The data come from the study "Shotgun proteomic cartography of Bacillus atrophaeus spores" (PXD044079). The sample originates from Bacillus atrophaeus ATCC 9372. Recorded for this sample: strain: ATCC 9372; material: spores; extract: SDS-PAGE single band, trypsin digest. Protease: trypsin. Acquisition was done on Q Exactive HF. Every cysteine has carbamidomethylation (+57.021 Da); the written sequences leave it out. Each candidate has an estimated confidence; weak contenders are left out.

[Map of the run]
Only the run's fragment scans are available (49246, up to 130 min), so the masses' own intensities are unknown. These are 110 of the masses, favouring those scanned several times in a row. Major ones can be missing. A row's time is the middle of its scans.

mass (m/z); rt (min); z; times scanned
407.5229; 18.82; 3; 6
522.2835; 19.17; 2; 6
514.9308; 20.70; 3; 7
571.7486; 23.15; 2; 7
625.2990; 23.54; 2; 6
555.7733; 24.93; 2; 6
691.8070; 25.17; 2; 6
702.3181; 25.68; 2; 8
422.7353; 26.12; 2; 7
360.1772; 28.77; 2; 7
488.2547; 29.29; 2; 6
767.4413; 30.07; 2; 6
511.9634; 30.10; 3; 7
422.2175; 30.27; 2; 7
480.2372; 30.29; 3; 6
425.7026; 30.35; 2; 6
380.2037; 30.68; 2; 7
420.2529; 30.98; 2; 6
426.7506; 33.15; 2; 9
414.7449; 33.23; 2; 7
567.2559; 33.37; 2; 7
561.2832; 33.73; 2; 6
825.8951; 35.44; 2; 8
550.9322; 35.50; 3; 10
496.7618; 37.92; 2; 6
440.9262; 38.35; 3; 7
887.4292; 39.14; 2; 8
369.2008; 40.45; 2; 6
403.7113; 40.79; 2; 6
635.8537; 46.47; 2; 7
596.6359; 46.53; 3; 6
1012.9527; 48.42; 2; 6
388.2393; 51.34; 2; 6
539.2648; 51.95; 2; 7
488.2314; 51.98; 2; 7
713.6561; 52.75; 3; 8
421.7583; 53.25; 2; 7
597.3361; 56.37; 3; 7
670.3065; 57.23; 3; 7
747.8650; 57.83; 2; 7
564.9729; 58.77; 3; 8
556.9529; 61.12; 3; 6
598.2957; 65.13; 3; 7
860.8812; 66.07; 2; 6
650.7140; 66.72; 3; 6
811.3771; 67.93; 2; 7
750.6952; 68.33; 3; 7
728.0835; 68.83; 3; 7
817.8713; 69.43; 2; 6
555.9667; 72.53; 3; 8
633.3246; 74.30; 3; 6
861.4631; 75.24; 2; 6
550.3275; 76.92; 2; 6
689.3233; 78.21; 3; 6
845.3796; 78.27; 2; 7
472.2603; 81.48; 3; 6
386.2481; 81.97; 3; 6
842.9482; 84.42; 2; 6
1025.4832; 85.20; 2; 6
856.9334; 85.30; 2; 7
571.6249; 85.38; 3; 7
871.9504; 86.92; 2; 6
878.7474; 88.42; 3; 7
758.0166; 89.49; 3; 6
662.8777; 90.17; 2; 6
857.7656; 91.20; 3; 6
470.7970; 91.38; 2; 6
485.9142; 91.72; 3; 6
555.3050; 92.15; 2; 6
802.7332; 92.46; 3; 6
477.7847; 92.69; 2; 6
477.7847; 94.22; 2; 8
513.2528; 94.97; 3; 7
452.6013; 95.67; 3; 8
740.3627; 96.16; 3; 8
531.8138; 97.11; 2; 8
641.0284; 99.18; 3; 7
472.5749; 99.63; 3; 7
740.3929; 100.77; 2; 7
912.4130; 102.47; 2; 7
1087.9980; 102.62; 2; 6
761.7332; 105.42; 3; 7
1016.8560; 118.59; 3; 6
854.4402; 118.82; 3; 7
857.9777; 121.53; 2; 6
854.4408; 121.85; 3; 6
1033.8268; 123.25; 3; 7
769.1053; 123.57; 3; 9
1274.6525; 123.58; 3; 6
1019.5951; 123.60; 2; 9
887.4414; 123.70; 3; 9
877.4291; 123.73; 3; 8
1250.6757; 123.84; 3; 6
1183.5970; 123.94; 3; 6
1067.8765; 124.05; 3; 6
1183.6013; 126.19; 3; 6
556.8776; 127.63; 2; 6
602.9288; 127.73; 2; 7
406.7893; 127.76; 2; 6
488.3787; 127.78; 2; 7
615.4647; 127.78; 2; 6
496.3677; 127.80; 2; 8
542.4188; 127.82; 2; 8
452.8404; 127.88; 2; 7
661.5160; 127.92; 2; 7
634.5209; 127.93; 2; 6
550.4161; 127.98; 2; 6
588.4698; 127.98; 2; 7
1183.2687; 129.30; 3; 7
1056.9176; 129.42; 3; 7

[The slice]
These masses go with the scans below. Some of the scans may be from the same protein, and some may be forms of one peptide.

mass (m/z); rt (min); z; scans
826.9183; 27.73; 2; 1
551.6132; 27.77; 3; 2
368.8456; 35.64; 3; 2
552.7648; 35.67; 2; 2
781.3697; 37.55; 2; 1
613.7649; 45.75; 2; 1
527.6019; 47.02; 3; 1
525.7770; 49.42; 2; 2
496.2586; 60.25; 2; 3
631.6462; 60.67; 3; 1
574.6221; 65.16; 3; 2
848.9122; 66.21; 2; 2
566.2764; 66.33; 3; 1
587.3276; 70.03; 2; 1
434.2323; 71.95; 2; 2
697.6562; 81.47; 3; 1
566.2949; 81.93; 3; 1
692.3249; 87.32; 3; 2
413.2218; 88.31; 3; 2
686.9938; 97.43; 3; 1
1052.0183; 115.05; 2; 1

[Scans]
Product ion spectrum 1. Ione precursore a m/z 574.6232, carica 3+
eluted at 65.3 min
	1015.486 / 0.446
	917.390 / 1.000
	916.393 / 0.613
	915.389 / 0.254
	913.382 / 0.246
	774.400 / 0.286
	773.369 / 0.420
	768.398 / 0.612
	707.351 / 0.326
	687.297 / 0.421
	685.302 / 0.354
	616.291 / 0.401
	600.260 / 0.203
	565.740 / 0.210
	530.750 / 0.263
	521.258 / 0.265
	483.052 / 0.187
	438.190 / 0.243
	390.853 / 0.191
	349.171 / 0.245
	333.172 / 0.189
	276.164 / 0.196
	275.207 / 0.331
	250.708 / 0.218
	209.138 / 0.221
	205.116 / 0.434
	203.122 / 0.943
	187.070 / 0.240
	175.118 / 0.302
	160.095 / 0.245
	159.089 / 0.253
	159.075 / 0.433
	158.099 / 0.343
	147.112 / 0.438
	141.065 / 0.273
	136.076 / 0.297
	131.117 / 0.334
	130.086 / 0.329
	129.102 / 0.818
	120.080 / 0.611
Annotation: y1-H2O+ at 129.102; y12++ at 768.398; y1+ at 147.112; a2+ at 159.075; b7+ at 773.369; y2+ at 275.207; y1-NH3+ at 130.086; y5+ at 707.351; immonium W at 159.089; b2+ at 187.070
Possible peptides:
- GESTRLEIEWMDKK 0.90

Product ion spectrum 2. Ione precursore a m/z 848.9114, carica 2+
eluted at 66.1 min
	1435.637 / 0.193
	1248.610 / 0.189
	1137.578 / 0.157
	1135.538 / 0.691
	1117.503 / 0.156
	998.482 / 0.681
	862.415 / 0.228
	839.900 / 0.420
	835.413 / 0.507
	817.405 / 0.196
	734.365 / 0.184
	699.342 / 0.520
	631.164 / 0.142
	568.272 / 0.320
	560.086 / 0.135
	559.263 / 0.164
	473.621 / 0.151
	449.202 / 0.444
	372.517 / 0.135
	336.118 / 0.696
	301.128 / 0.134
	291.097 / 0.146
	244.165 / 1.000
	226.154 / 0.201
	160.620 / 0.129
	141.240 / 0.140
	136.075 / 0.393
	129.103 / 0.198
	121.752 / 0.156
Annotation: y2+ at 244.165; b3+ at 336.118; y11+ at 1135.538; y10+ at 998.482; b6+ at 699.342; y9+ at 835.413; b4+ at 449.202; precursor-H2O++ at 839.900; immonium Y at 136.075; y11++ at 568.272; b7+ at 862.415; y2-H2O+ at 226.154; y1-H2O+ at 129.103; y9-H2O+ at 817.405; b14-H2O+ at 1435.637; y12+ at 1248.610; y8+ at 734.365; y11-H2O++ at 559.263; internal HY at 301.128
Possible peptides:
- DGYLLHYTSGSTGTPK 0.90

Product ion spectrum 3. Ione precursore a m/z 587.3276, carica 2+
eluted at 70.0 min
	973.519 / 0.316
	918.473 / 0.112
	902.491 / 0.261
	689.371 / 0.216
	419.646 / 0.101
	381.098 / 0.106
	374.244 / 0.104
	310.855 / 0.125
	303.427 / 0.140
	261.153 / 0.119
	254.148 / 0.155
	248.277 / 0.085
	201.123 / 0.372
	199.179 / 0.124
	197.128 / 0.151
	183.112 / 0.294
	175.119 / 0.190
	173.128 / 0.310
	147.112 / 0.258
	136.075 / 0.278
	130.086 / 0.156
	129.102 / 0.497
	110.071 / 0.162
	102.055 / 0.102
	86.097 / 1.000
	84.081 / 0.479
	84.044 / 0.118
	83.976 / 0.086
Annotation: immonium L/I at 86.097; y1-H2O+ at 129.102; immonium K-NH3 at 84.081; b2+ at 201.123; y10+ at 973.519; a2+ at 173.128; b2-H2O+ at 183.112; y9+ at 902.491; y1+ at 147.112; y6+ at 689.371; y1-NH3+ at 130.086; b3-H2O+ at 254.148; y2+ at 261.153; y3+ at 374.244
Possible peptides:
- VTAGGVSDILNK 0.99

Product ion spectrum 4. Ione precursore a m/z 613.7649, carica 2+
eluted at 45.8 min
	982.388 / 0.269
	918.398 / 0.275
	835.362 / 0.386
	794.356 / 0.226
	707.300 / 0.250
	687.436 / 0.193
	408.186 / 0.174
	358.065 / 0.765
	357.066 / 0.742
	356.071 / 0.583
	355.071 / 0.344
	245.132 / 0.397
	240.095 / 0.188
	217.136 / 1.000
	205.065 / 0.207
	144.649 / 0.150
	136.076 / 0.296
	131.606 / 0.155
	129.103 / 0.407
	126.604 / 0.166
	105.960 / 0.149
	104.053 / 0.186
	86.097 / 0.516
Annotation: a2+ at 217.136; immonium L/I at 86.097; y1-H2O+ at 129.103; b2+ at 245.132; y9+ at 835.362; y10-CH4SO+ at 918.398; y10+ at 982.388; y7+ at 707.300; immonium M at 104.053
Possible peptides:
- MLM[+15.9949]GAGDEMAGK 0.90

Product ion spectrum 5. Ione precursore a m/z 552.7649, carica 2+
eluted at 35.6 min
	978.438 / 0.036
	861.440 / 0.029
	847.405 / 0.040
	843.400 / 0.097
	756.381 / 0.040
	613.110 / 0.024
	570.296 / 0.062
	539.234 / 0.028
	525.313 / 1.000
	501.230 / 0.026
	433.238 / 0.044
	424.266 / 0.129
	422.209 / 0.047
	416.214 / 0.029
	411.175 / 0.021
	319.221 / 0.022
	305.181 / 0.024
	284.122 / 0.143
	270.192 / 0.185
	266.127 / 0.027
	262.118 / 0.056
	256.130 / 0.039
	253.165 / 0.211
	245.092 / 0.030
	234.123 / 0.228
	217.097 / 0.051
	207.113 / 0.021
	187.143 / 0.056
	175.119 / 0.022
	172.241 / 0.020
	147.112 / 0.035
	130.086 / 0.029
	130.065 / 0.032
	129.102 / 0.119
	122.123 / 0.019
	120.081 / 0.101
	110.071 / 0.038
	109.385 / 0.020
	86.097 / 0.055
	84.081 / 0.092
Annotation: a2+ at 234.123; y1-H2O+ at 129.102; immonium F at 120.081; y7+ at 843.400; immonium K-NH3 at 84.081; y5+ at 570.296; b2+ at 262.118; y7++ at 422.209; y4+ at 433.238; y6+ at 756.381; immonium H at 110.071; y1+ at 147.112; b2-NH3+ at 245.092; y1-NH3+ at 130.086; y4-NH3+ at 416.214; internal SWHQ at 539.234; y3+ at 305.181; internal SWH at 411.175
Possible peptides:
- NFSWHQTGK 0.99

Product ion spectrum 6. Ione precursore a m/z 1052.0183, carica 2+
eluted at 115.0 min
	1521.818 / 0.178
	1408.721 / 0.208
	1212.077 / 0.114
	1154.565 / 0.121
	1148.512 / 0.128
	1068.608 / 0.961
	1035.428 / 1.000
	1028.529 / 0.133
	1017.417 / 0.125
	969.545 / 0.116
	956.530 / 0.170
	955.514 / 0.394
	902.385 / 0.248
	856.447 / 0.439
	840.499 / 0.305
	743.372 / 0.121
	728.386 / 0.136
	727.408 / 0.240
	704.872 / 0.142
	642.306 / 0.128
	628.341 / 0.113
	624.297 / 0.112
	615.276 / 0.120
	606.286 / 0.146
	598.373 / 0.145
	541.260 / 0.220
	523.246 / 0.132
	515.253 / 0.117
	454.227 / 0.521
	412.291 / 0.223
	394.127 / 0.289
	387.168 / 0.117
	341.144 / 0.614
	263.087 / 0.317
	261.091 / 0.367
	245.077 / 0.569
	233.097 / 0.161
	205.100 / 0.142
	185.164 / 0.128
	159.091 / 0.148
Annotation: y10+ at 1035.428; b9+ at 1068.608; internal PAGD at 341.144; y2-H2O+ at 245.077; internal PAGDL at 454.227; b8+ at 955.514; internal ME at 261.091; y2+ at 263.087; b7+ at 840.499; y3+ at 394.127; b6+ at 727.408; b4+ at 412.291; internal PAGDLS at 541.260; b13+ at 1408.721; b14+ at 1521.818; internal TM at 233.097; immonium W at 159.091; b5+ at 598.373; b13++ at 704.872; internal TM-CO at 205.100; a2+ at 185.164; y11+ at 1148.512; y10-H2O+ at 1017.417; internal AWE at 387.168
Possible peptides:
- VLKAWELDLPAGDLSTMED 0.99

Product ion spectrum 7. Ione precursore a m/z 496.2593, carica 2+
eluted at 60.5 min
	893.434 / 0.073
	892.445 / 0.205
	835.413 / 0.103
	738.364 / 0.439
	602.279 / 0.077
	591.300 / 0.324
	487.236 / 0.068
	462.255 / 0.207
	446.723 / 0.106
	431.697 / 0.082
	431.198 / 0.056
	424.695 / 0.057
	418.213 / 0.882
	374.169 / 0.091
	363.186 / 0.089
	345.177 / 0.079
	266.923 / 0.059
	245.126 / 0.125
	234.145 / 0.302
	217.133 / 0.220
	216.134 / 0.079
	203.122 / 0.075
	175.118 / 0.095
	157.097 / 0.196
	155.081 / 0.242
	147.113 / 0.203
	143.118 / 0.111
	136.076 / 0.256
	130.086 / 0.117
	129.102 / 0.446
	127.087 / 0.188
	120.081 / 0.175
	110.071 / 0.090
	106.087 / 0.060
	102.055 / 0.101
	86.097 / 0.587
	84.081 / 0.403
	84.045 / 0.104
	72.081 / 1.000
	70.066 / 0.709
Annotation: immonium V at 72.081; y7++ at 418.213; immonium P at 70.066; a2+ at 129.102; y6+ at 738.364; immonium K-NH3 at 84.081; y5+ at 591.300; y2+ at 234.145; internal GP at 155.081; internal PF-CO at 217.133; y4+ at 462.255; y8+ at 892.445; y1+ at 147.113; b2+ at 157.097; internal GP-CO at 127.087; immonium F at 120.081; internal PF at 245.126; y1-NH3+ at 130.086; y8++ at 446.723; immonium E-H2O at 84.045; y7+ at 835.413; immonium E at 102.055; internal PFE at 374.169; y3+ at 363.186; y3-H2O+ at 345.177; y2-H2O+ at 216.134; internal PFEVE at 602.279
Possible peptides:
- VGPFEVESK 0.99

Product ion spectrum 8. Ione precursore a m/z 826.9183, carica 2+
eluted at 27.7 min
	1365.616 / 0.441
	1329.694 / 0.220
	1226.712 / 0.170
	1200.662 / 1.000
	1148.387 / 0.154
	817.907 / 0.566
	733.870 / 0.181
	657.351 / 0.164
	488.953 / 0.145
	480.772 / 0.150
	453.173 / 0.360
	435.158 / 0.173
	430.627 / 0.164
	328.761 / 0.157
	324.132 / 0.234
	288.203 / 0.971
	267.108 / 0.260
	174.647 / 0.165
Annotation: y10+ at 1200.662; y2+ at 288.203; precursor-H2O++ at 817.907; b12+ at 1365.616; b4+ at 453.173; internal HE at 267.108; b3+ at 324.132; y11+ at 1329.694; y12++ at 733.870; b4-H2O+ at 435.158
Possible peptides:
- EGHEPSDKLKEDIR 0.90

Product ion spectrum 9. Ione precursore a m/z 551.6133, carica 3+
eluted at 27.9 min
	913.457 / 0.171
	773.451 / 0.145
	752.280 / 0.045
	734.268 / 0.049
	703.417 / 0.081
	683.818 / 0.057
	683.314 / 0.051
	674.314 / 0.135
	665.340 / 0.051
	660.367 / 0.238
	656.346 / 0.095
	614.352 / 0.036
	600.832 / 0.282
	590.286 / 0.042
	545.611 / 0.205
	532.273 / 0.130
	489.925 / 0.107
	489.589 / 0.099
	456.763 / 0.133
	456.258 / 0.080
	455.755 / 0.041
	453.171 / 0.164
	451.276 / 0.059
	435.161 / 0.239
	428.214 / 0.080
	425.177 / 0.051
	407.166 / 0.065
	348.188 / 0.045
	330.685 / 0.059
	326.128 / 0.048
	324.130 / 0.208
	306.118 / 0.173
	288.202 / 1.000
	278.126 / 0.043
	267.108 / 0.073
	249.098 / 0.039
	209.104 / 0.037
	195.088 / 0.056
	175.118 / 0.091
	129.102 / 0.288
The same neutral mass as scan 8, in a different charge state and at about the same time. The peaks in common include that scan's b3+, b4+ and y2+.
Annotation: y2+ at 288.202; y10++ at 600.832; b4-H2O+ at 435.161; y5+ at 660.367; b3+ at 324.130; precursor-H2O+++ at 545.611; b3-H2O+ at 306.118; b4+ at 453.171; y6+ at 773.451; b12-H2O++ at 674.314; y4+ at 532.273; y12+++ 13C at 489.925; y12+++ at 489.589; y11-H2O++ at 656.346; y1+ at 175.118; internal PSDK at 428.214; internal HE at 267.108; y7++ at 451.276; y5++ at 330.685; b12++ 13C at 683.818; internal GH at 195.088; b12++ at 683.314; a4+ at 425.177; b7-H2O+ at 734.268; b7+ at 752.280; internal HE-H2O at 249.098
Possible peptides:
- EGHEPSDKLKEDIR 0.99

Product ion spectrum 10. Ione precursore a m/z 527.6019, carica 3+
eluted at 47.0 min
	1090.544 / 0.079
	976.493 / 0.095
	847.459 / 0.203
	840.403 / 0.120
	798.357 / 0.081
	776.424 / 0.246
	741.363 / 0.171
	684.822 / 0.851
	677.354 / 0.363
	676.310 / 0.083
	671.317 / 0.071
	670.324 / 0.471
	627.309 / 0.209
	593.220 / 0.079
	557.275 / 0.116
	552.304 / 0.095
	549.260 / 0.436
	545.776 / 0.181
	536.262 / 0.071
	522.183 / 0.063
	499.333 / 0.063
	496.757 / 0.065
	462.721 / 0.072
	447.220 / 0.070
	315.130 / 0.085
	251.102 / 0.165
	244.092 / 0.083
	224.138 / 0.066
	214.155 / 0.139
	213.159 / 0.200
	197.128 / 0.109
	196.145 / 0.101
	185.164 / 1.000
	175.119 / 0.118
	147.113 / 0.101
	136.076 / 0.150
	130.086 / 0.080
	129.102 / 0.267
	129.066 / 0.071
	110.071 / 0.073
Annotation: a2+ at 185.164; y12++ at 684.822; y5+ at 549.260; y6+ at 677.354; y7+ at 776.424; y11++ at 627.309; y8+ at 847.459; b2+ at 213.159; y10++ at 545.776; y13++ at 741.363; immonium Y at 136.076; y1+ at 175.119; y9+ at 976.493; internal NEA at 315.130; y12-NH3++ at 676.310; internal NE at 244.092; y10+ at 1090.544; internal DYNE at 522.183
Possible peptides:
- VIDYNEAVKGESTR 0.99

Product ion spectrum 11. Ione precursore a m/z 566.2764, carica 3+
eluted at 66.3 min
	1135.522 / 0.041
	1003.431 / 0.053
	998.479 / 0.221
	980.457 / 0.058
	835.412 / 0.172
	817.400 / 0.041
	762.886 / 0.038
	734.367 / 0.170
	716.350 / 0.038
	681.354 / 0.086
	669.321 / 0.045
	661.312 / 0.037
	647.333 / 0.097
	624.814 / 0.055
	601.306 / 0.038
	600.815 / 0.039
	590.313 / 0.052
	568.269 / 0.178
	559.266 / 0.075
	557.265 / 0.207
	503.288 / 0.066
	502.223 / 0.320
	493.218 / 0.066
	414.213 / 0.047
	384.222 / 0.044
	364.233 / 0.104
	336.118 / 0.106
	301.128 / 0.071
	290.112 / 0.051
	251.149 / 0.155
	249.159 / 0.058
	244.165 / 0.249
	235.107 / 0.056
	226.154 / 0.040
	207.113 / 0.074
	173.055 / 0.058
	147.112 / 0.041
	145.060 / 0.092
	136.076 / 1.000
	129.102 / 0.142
The same neutral mass as scan 2, in a different charge state and at about the same time. The peaks in common include that scan's b3+, y2+, y8+, y9+, y10+ and y11++.
Annotation: immonium Y at 136.076; y2+ at 244.165; y10+ at 998.479; y11++ at 568.269; y9+ at 835.412; y8+ at 734.367; internal LH at 251.149; y1-H2O+ at 129.102; b3+ at 336.118; internal LLH at 364.233; y7+ at 647.333; a2+ at 145.060; y13++ at 681.354; y11-H2O++ at 559.266; internal HY at 301.128; y10-H2O+ at 980.457; b2+ at 173.055; y12++ at 624.814; y6+ at 590.313; internal LHY at 414.213; y4-H2O+ at 384.222; y1+ at 147.112; y9-H2O+ at 817.400; y2-H2O+ at 226.154; y8-H2O+ at 716.350; y14++ at 762.886
Possible peptides:
- DGYLLHYTSGSTGTPK 0.99

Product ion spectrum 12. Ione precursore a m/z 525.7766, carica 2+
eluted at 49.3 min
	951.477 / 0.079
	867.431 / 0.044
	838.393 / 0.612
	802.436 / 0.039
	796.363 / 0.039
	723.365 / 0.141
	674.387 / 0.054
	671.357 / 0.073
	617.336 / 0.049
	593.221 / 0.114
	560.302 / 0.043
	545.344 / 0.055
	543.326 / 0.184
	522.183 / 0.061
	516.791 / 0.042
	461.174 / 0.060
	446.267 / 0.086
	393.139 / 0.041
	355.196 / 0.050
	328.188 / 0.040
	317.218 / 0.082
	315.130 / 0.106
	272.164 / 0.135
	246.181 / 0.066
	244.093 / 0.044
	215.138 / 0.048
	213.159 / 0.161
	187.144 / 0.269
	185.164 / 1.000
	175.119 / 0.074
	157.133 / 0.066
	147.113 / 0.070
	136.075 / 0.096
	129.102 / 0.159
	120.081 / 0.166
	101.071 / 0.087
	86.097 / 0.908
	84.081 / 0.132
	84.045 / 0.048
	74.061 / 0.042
Relative to scan 10, this peptide measures about 530.25 Da lighter. Recurring here: that scan's b2+. Shifted by that mass: scan 10's y6+ to 147.113 (y1+ here), y7+ to 246.181 (y2+ here), y8+ to 317.218 (y3+ here), y10+ to 560.302 (y5+ here).
Annotation: a2+ at 185.164; immonium L/I at 86.097; y7+ at 838.393; b2+ at 213.159; y1-H2O+ at 129.102; y6+ at 723.365; immonium K-NH3 at 84.081; internal NEA at 315.130; immonium Y at 136.075; y3+ at 317.218; y8+ at 951.477; y1+ at 147.113; y2+ at 246.181; internal DYNE at 522.183; immonium E-H2O at 84.045; internal NE at 244.093; y5+ at 560.302; internal DYN at 393.139; b3+ at 328.188
Possible peptides:
- VIDYNEAVK 0.99

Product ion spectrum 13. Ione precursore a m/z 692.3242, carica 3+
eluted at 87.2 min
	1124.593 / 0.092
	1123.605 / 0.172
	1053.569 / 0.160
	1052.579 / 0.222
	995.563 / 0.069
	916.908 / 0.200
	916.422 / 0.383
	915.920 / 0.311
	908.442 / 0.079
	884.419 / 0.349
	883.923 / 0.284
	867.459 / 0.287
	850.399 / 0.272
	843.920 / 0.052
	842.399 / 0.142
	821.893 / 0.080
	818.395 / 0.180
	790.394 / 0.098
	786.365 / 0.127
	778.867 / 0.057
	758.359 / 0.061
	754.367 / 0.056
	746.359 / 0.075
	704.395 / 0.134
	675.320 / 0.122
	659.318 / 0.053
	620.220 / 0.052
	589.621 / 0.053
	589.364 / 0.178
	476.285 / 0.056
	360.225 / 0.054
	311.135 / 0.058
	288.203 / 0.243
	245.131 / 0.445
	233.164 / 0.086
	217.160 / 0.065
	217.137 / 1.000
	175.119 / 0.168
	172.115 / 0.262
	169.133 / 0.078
Annotation: a2+ at 217.137; b2+ at 245.131; y17++ 13C at 916.422; y17-CH4SO++ 13C at 884.419; y17++ at 915.920; y7+ at 867.459; y17-CH4SO++ at 883.923; y16++ at 850.399; y2+ at 288.203; y9+ at 1052.579; y5+ at 589.364; y10+ at 1123.605; y1+ at 175.119; y6+ at 704.395; y14++ at 786.365; y15++ at 821.893; y8+ at 995.563; y4+ at 476.285
Possible peptides:
- MLMGAGDEM[+15.9949]AGKYDLTSLR 0.99

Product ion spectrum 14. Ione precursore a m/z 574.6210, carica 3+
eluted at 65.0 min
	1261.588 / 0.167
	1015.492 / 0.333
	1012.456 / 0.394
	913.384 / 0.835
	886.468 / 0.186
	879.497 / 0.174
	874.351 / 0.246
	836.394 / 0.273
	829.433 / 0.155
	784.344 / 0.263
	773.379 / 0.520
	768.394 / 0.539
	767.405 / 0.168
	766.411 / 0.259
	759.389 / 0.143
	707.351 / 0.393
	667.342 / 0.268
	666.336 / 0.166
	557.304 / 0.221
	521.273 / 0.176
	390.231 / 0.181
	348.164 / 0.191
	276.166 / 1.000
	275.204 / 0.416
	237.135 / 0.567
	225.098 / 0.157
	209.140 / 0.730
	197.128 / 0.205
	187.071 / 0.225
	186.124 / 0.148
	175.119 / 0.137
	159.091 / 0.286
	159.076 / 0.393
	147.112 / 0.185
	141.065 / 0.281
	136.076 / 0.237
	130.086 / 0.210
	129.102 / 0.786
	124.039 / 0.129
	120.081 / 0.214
The same precursor as scan 1 and at about the same time. The peaks in common include scan 1's b2+, b7+, y1+, y2+, y5+ and y12++.
Annotation: y1-H2O+ at 129.102; y12++ at 768.394; b7+ at 773.379; y2+ at 275.204; y5+ at 707.351; a2+ at 159.076; b9+ at 1015.492; immonium W at 159.091; y6+ at 836.394; b2+ at 187.071; y1-NH3+ at 130.086; b8+ at 886.468; y1+ at 147.112; y3+ at 390.231; y4+ at 521.273; y12-H2O++ at 759.389
Possible peptides:
- GESTRLEIEWMDKK 0.99

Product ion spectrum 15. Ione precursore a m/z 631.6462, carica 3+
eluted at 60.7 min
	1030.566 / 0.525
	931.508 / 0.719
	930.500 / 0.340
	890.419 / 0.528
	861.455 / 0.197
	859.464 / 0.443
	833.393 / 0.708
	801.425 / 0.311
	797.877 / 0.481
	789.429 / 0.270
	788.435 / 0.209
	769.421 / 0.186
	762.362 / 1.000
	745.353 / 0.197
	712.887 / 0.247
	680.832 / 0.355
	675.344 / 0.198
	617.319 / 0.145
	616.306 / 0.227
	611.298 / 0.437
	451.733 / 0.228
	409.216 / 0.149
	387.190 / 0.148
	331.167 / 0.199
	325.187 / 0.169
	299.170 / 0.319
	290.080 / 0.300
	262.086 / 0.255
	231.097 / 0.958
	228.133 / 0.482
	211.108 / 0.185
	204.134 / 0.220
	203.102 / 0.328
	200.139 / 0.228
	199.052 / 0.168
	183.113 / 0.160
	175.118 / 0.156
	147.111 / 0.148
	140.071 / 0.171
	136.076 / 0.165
Annotation: y12++ at 762.362; internal ET at 231.097; y14++ at 833.393; y15++ at 890.419; b2+ at 228.133; y13++ at 797.877; y11++ at 680.832; internal ET-CO at 203.102; b3+ at 299.170; a2+ at 200.139; y7++ at 451.733; y10++ at 616.306; b7-H2O+ at 745.353; b2-NH3+ at 211.108; immonium Y at 136.076; y1+ at 175.118; y3+ at 409.216
Possible peptides:
- LNAAYETIDRHAESFR 0.99

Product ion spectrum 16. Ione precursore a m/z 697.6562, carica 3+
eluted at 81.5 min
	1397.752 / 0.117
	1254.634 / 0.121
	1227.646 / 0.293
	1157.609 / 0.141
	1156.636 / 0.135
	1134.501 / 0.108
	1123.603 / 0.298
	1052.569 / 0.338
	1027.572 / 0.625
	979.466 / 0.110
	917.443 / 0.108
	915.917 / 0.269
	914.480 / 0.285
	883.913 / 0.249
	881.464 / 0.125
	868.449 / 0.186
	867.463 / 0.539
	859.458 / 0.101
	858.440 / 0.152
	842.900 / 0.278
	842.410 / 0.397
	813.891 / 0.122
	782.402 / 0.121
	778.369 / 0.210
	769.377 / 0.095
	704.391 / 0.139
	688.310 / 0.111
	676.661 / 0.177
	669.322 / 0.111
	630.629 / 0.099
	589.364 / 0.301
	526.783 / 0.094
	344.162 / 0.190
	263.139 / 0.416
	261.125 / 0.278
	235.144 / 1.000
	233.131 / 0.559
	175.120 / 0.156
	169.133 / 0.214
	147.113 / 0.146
Compared with scan 13, the neutral mass is about 16.00 Da heavier. The peaks in common include scan 13's y1+, y5+, y6+, y7+, y9+, y10+ and y17++. Moved by the same mass: that scan's b2+ to 261.125.
Annotation: a2+ at 233.131; y7+ at 867.463; y16++ at 842.410; y9+ at 1052.569; y5+ at 589.364; y10+ at 1123.603; b2+ at 261.125; y17++ at 915.917; y17-CH4SO++ at 883.913; y14++ at 778.369; b3-CH4SO+ at 344.162; y1+ at 175.120; y6+ at 704.391; y15++ at 813.891; y11+ at 1254.634; y14-H2O++ at 769.377; y9++ at 526.783
Possible peptides:
- M[+15.9949]LM[+15.9949]GAGDEMAGKYDLTSLR 0.99

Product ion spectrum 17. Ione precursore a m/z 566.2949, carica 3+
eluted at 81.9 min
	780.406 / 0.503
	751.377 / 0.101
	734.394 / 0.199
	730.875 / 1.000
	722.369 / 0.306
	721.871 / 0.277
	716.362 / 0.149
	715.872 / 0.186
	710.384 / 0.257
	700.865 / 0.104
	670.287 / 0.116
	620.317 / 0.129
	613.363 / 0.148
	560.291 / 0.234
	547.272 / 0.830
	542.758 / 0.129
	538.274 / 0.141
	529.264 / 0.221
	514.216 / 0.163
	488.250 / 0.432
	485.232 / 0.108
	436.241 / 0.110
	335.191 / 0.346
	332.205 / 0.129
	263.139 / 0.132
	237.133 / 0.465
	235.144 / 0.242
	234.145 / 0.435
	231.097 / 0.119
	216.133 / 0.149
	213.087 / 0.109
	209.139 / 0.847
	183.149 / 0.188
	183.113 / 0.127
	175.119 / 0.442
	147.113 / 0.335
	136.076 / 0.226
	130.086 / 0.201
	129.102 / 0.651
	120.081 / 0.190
Annotation: none
Possible peptides: none found

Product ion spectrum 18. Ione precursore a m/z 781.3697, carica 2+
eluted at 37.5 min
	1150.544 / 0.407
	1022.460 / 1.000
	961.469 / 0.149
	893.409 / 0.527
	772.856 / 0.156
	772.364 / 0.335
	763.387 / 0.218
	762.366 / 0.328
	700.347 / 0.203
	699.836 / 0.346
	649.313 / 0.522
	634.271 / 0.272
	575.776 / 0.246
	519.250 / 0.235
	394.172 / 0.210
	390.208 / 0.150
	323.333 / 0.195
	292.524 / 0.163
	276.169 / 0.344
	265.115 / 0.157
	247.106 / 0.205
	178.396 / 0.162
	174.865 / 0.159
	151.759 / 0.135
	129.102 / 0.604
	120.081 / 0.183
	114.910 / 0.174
Annotation: y8+ at 1022.460; y7+ at 893.409; y10++ at 649.313; y9+ at 1150.544; y11++ at 699.836; internal FK at 276.169; precursor-H2O++ at 772.364; y6+ at 762.366; y5+ at 634.271; y9++ at 575.776; y4+ at 519.250; b3-H2O+ at 394.172; b2-H2O+ at 247.106; immonium F at 120.081; b2+ at 265.115; precursor-NH3++ at 772.856; y3+ at 390.208
Possible peptides:
- YTFKEMKDETNR 0.99

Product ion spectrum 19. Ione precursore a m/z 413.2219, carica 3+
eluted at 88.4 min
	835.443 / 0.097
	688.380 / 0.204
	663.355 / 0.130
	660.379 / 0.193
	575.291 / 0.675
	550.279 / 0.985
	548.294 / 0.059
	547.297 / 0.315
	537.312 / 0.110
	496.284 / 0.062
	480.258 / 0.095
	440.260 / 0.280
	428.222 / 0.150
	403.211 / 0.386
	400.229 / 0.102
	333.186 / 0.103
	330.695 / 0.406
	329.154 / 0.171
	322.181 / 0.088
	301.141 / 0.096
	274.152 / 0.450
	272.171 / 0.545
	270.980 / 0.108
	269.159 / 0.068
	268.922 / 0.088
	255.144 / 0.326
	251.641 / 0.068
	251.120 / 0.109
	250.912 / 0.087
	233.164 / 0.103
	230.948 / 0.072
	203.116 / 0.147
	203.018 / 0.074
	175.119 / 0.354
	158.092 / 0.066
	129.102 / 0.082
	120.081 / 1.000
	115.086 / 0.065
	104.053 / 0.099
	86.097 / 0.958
Annotation: immonium F at 120.081; y4+ at 550.279; immonium L/I at 86.097; b5+ at 575.291; y2+ at 272.171; y3+ at 403.211; y1+ at 175.119; y2-NH3+ at 255.144; a5+ at 547.297; b6+ at 688.380; a6+ at 660.379; b3+ at 329.154; b4+ at 428.222; y5+ at 663.355; a4+ at 400.229; immonium M at 104.053; b7+ at 835.443; y1-NH3+ at 158.092
Possible peptides:
- GDRVFIFMPR 0.99

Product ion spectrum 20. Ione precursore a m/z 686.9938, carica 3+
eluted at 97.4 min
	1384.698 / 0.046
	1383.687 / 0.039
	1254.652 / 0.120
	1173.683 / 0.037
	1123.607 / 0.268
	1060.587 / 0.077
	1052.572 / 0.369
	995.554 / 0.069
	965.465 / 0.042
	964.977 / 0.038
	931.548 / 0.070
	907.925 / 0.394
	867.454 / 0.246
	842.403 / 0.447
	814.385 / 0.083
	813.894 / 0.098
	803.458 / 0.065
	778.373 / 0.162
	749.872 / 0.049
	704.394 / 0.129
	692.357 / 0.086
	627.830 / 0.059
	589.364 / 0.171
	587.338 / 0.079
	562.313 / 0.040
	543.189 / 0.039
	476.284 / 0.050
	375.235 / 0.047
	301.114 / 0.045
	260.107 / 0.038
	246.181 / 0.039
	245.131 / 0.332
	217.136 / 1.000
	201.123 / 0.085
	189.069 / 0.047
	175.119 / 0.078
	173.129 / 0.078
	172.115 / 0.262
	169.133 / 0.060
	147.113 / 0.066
Relative to scan 13, this peptide measures about 15.99 Da lighter. The peaks in common include that scan's y1+, y4+, y5+, y6+, y7+, y8+, y9+ and y10+. Moved by the same mass, divided by the ion's charge: scan 13's y14++ to 778.373, y15++ to 813.894, y16++ to 842.403, y17++ to 907.925.
Annotation: a2+ at 217.136; y16++ at 842.403; y17++ at 907.925; y9+ at 1052.572; b2+ at 245.131; y10+ at 1123.607; y7+ at 867.454; y5+ at 589.364; y14++ at 778.373; y6+ at 704.394; y11+ at 1254.652; y15++ at 813.894; y12++ at 692.357; internal SL at 201.123; internal SL-CO at 173.129; y1+ at 175.119; y8+ at 995.554; y11++ at 627.830; y4+ at 476.284; y13++ at 749.872; internal MG at 189.069; y3+ at 375.235; y12+ 13C at 1384.698; internal GAGD at 301.114; y10++ at 562.313; y12+ at 1383.687; internal MGA at 260.107
Possible peptides:
- MLMGAGDEMAGKYDLTSLR 0.99

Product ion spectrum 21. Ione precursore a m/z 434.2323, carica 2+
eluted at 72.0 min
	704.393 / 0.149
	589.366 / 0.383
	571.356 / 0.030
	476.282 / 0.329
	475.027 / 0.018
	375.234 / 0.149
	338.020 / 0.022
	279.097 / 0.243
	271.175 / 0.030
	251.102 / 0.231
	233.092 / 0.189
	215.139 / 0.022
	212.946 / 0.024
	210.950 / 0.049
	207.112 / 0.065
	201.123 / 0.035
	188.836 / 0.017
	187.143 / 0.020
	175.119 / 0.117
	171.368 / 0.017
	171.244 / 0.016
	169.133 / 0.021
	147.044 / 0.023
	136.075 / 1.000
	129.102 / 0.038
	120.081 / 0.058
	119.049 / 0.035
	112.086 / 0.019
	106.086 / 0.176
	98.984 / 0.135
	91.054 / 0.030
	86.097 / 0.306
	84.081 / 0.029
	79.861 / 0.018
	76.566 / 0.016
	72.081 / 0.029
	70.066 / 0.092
Compared with scan 20, the neutral mass is about 1191.51 Da lighter. Shared peaks include that scan's y1+, y3+, y4+, y5+ and y6+.
Annotation: immonium Y at 136.075; y5+ at 589.366; y4+ at 476.282; immonium L/I at 86.097; b2+ at 279.097; a2+ at 251.102; y3+ at 375.234; y6+ at 704.393; y1+ at 175.119; internal SL at 201.123; y2-NH3+ at 271.175; y5-H2O+ at 571.356; internal LT at 215.139; internal LT-CO at 187.143; immonium R-NH3 at 112.086
Possible peptides:
- YDLTSLR 0.99

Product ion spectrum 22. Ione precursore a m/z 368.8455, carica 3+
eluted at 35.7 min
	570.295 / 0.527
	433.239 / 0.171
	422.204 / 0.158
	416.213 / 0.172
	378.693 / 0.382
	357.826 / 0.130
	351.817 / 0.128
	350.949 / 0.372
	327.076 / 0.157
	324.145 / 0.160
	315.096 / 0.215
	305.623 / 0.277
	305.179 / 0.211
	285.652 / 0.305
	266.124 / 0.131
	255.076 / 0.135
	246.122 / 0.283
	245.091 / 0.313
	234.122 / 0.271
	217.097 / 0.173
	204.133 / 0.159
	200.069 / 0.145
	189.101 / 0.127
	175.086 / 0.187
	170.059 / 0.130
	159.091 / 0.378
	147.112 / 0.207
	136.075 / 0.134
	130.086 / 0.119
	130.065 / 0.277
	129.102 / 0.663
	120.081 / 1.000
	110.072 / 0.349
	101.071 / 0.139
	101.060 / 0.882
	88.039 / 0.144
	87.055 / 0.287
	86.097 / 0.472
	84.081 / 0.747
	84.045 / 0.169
The same neutral mass as scan 5, at another charge and at about the same time. Recurring here: that scan's y1+, y3+, y4+, y5+ and y7++.
Annotation: immonium F at 120.081; immonium K-NH3 at 84.081; y1-H2O+ at 129.102; y5+ at 570.295; y6++ at 378.693; immonium W at 159.091; immonium H at 110.072; b2-NH3+ at 245.091; y5++ at 285.652; a1+ at 87.055; a2+ at 234.122; y3+ at 305.179; y1+ at 147.112; y4-NH3+ at 416.213; y4+ at 433.239; immonium Q-NH3 at 84.045; internal WH at 324.145; y2+ at 204.133; y7++ at 422.204; immonium Q at 101.071; internal HQ at 266.124; y1-NH3+ at 130.086
Possible peptides:
- NFSWHQTGK 0.99

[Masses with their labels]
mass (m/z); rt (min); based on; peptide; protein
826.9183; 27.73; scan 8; EGHEPSDKLKEDIR; acetate--CoA ligase (A0ABM5M020)
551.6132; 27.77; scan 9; EGHEPSDKLKEDIR; acetate--CoA ligase (A0ABM5M020)
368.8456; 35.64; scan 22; NFSWHQTGK; acetate--CoA ligase (A0ABM5M020)
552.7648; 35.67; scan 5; NFSWHQTGK; acetate--CoA ligase (A0ABM5M020)
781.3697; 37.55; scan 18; YTFKEMKDETNR; acetate--CoA ligase (A0ABM5M020)
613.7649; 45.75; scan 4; MLM[+15.9949]GAGDEMAGK; acetate--CoA ligase (A0ABM5M020)
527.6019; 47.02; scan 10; VIDYNEAVKGESTR; acetate--CoA ligase (A0ABM5M020)
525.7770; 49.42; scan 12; VIDYNEAVK; acetate--CoA ligase (A0ABM5M020)
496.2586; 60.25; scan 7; VGPFEVESK; acetate--CoA ligase (A0ABM5M020)
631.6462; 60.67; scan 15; LNAAYETIDRHAESFR; acetate--CoA ligase (A0ABM5M020)
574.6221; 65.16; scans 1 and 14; GESTRLEIEWMDKK; acetate--CoA ligase (A0ABM5M020)
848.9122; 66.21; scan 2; DGYLLHYTSGSTGTPK; acetate--CoA ligase (A0ABM5M020)
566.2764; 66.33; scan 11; DGYLLHYTSGSTGTPK; acetate--CoA ligase (A0ABM5M020)
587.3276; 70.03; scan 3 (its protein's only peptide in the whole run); VTAGGVSDILNK; Oxidoreductase (A0ABM5M0U7) (rests on one peptide)
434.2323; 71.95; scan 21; YDLTSLR; acetate--CoA ligase (A0ABM5M020)
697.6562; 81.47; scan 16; M[+15.9949]LM[+15.9949]GAGDEMAGKYDLTSLR; acetate--CoA ligase (A0ABM5M020)
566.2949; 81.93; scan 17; unassigned; -
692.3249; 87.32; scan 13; MLMGAGDEM[+15.9949]AGKYDLTSLR; acetate--CoA ligase (A0ABM5M020)
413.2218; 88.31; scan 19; GDRVFIFMPR; acetate--CoA ligase (A0ABM5M020)
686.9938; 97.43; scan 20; MLMGAGDEMAGKYDLTSLR; acetate--CoA ligase (A0ABM5M020)
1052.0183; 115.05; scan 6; VLKAWELDLPAGDLSTMED; acetate--CoA ligase (A0ABM5M020)

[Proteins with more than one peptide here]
- Scans 1, 2, 4, 5, 6, 7, 8, 9, 10, 11, 12, 13, 14, 15, 16, 18, 19, 20, 21 and 22: 14 peptides of acetate--CoA ligase (BATR1942_12650, A0ABM5M020). These scans cover residues 33-57, 74-85, 99-108, 184-222, 309-327, 467-475, 507-520 and 554-572 of its 572 residues.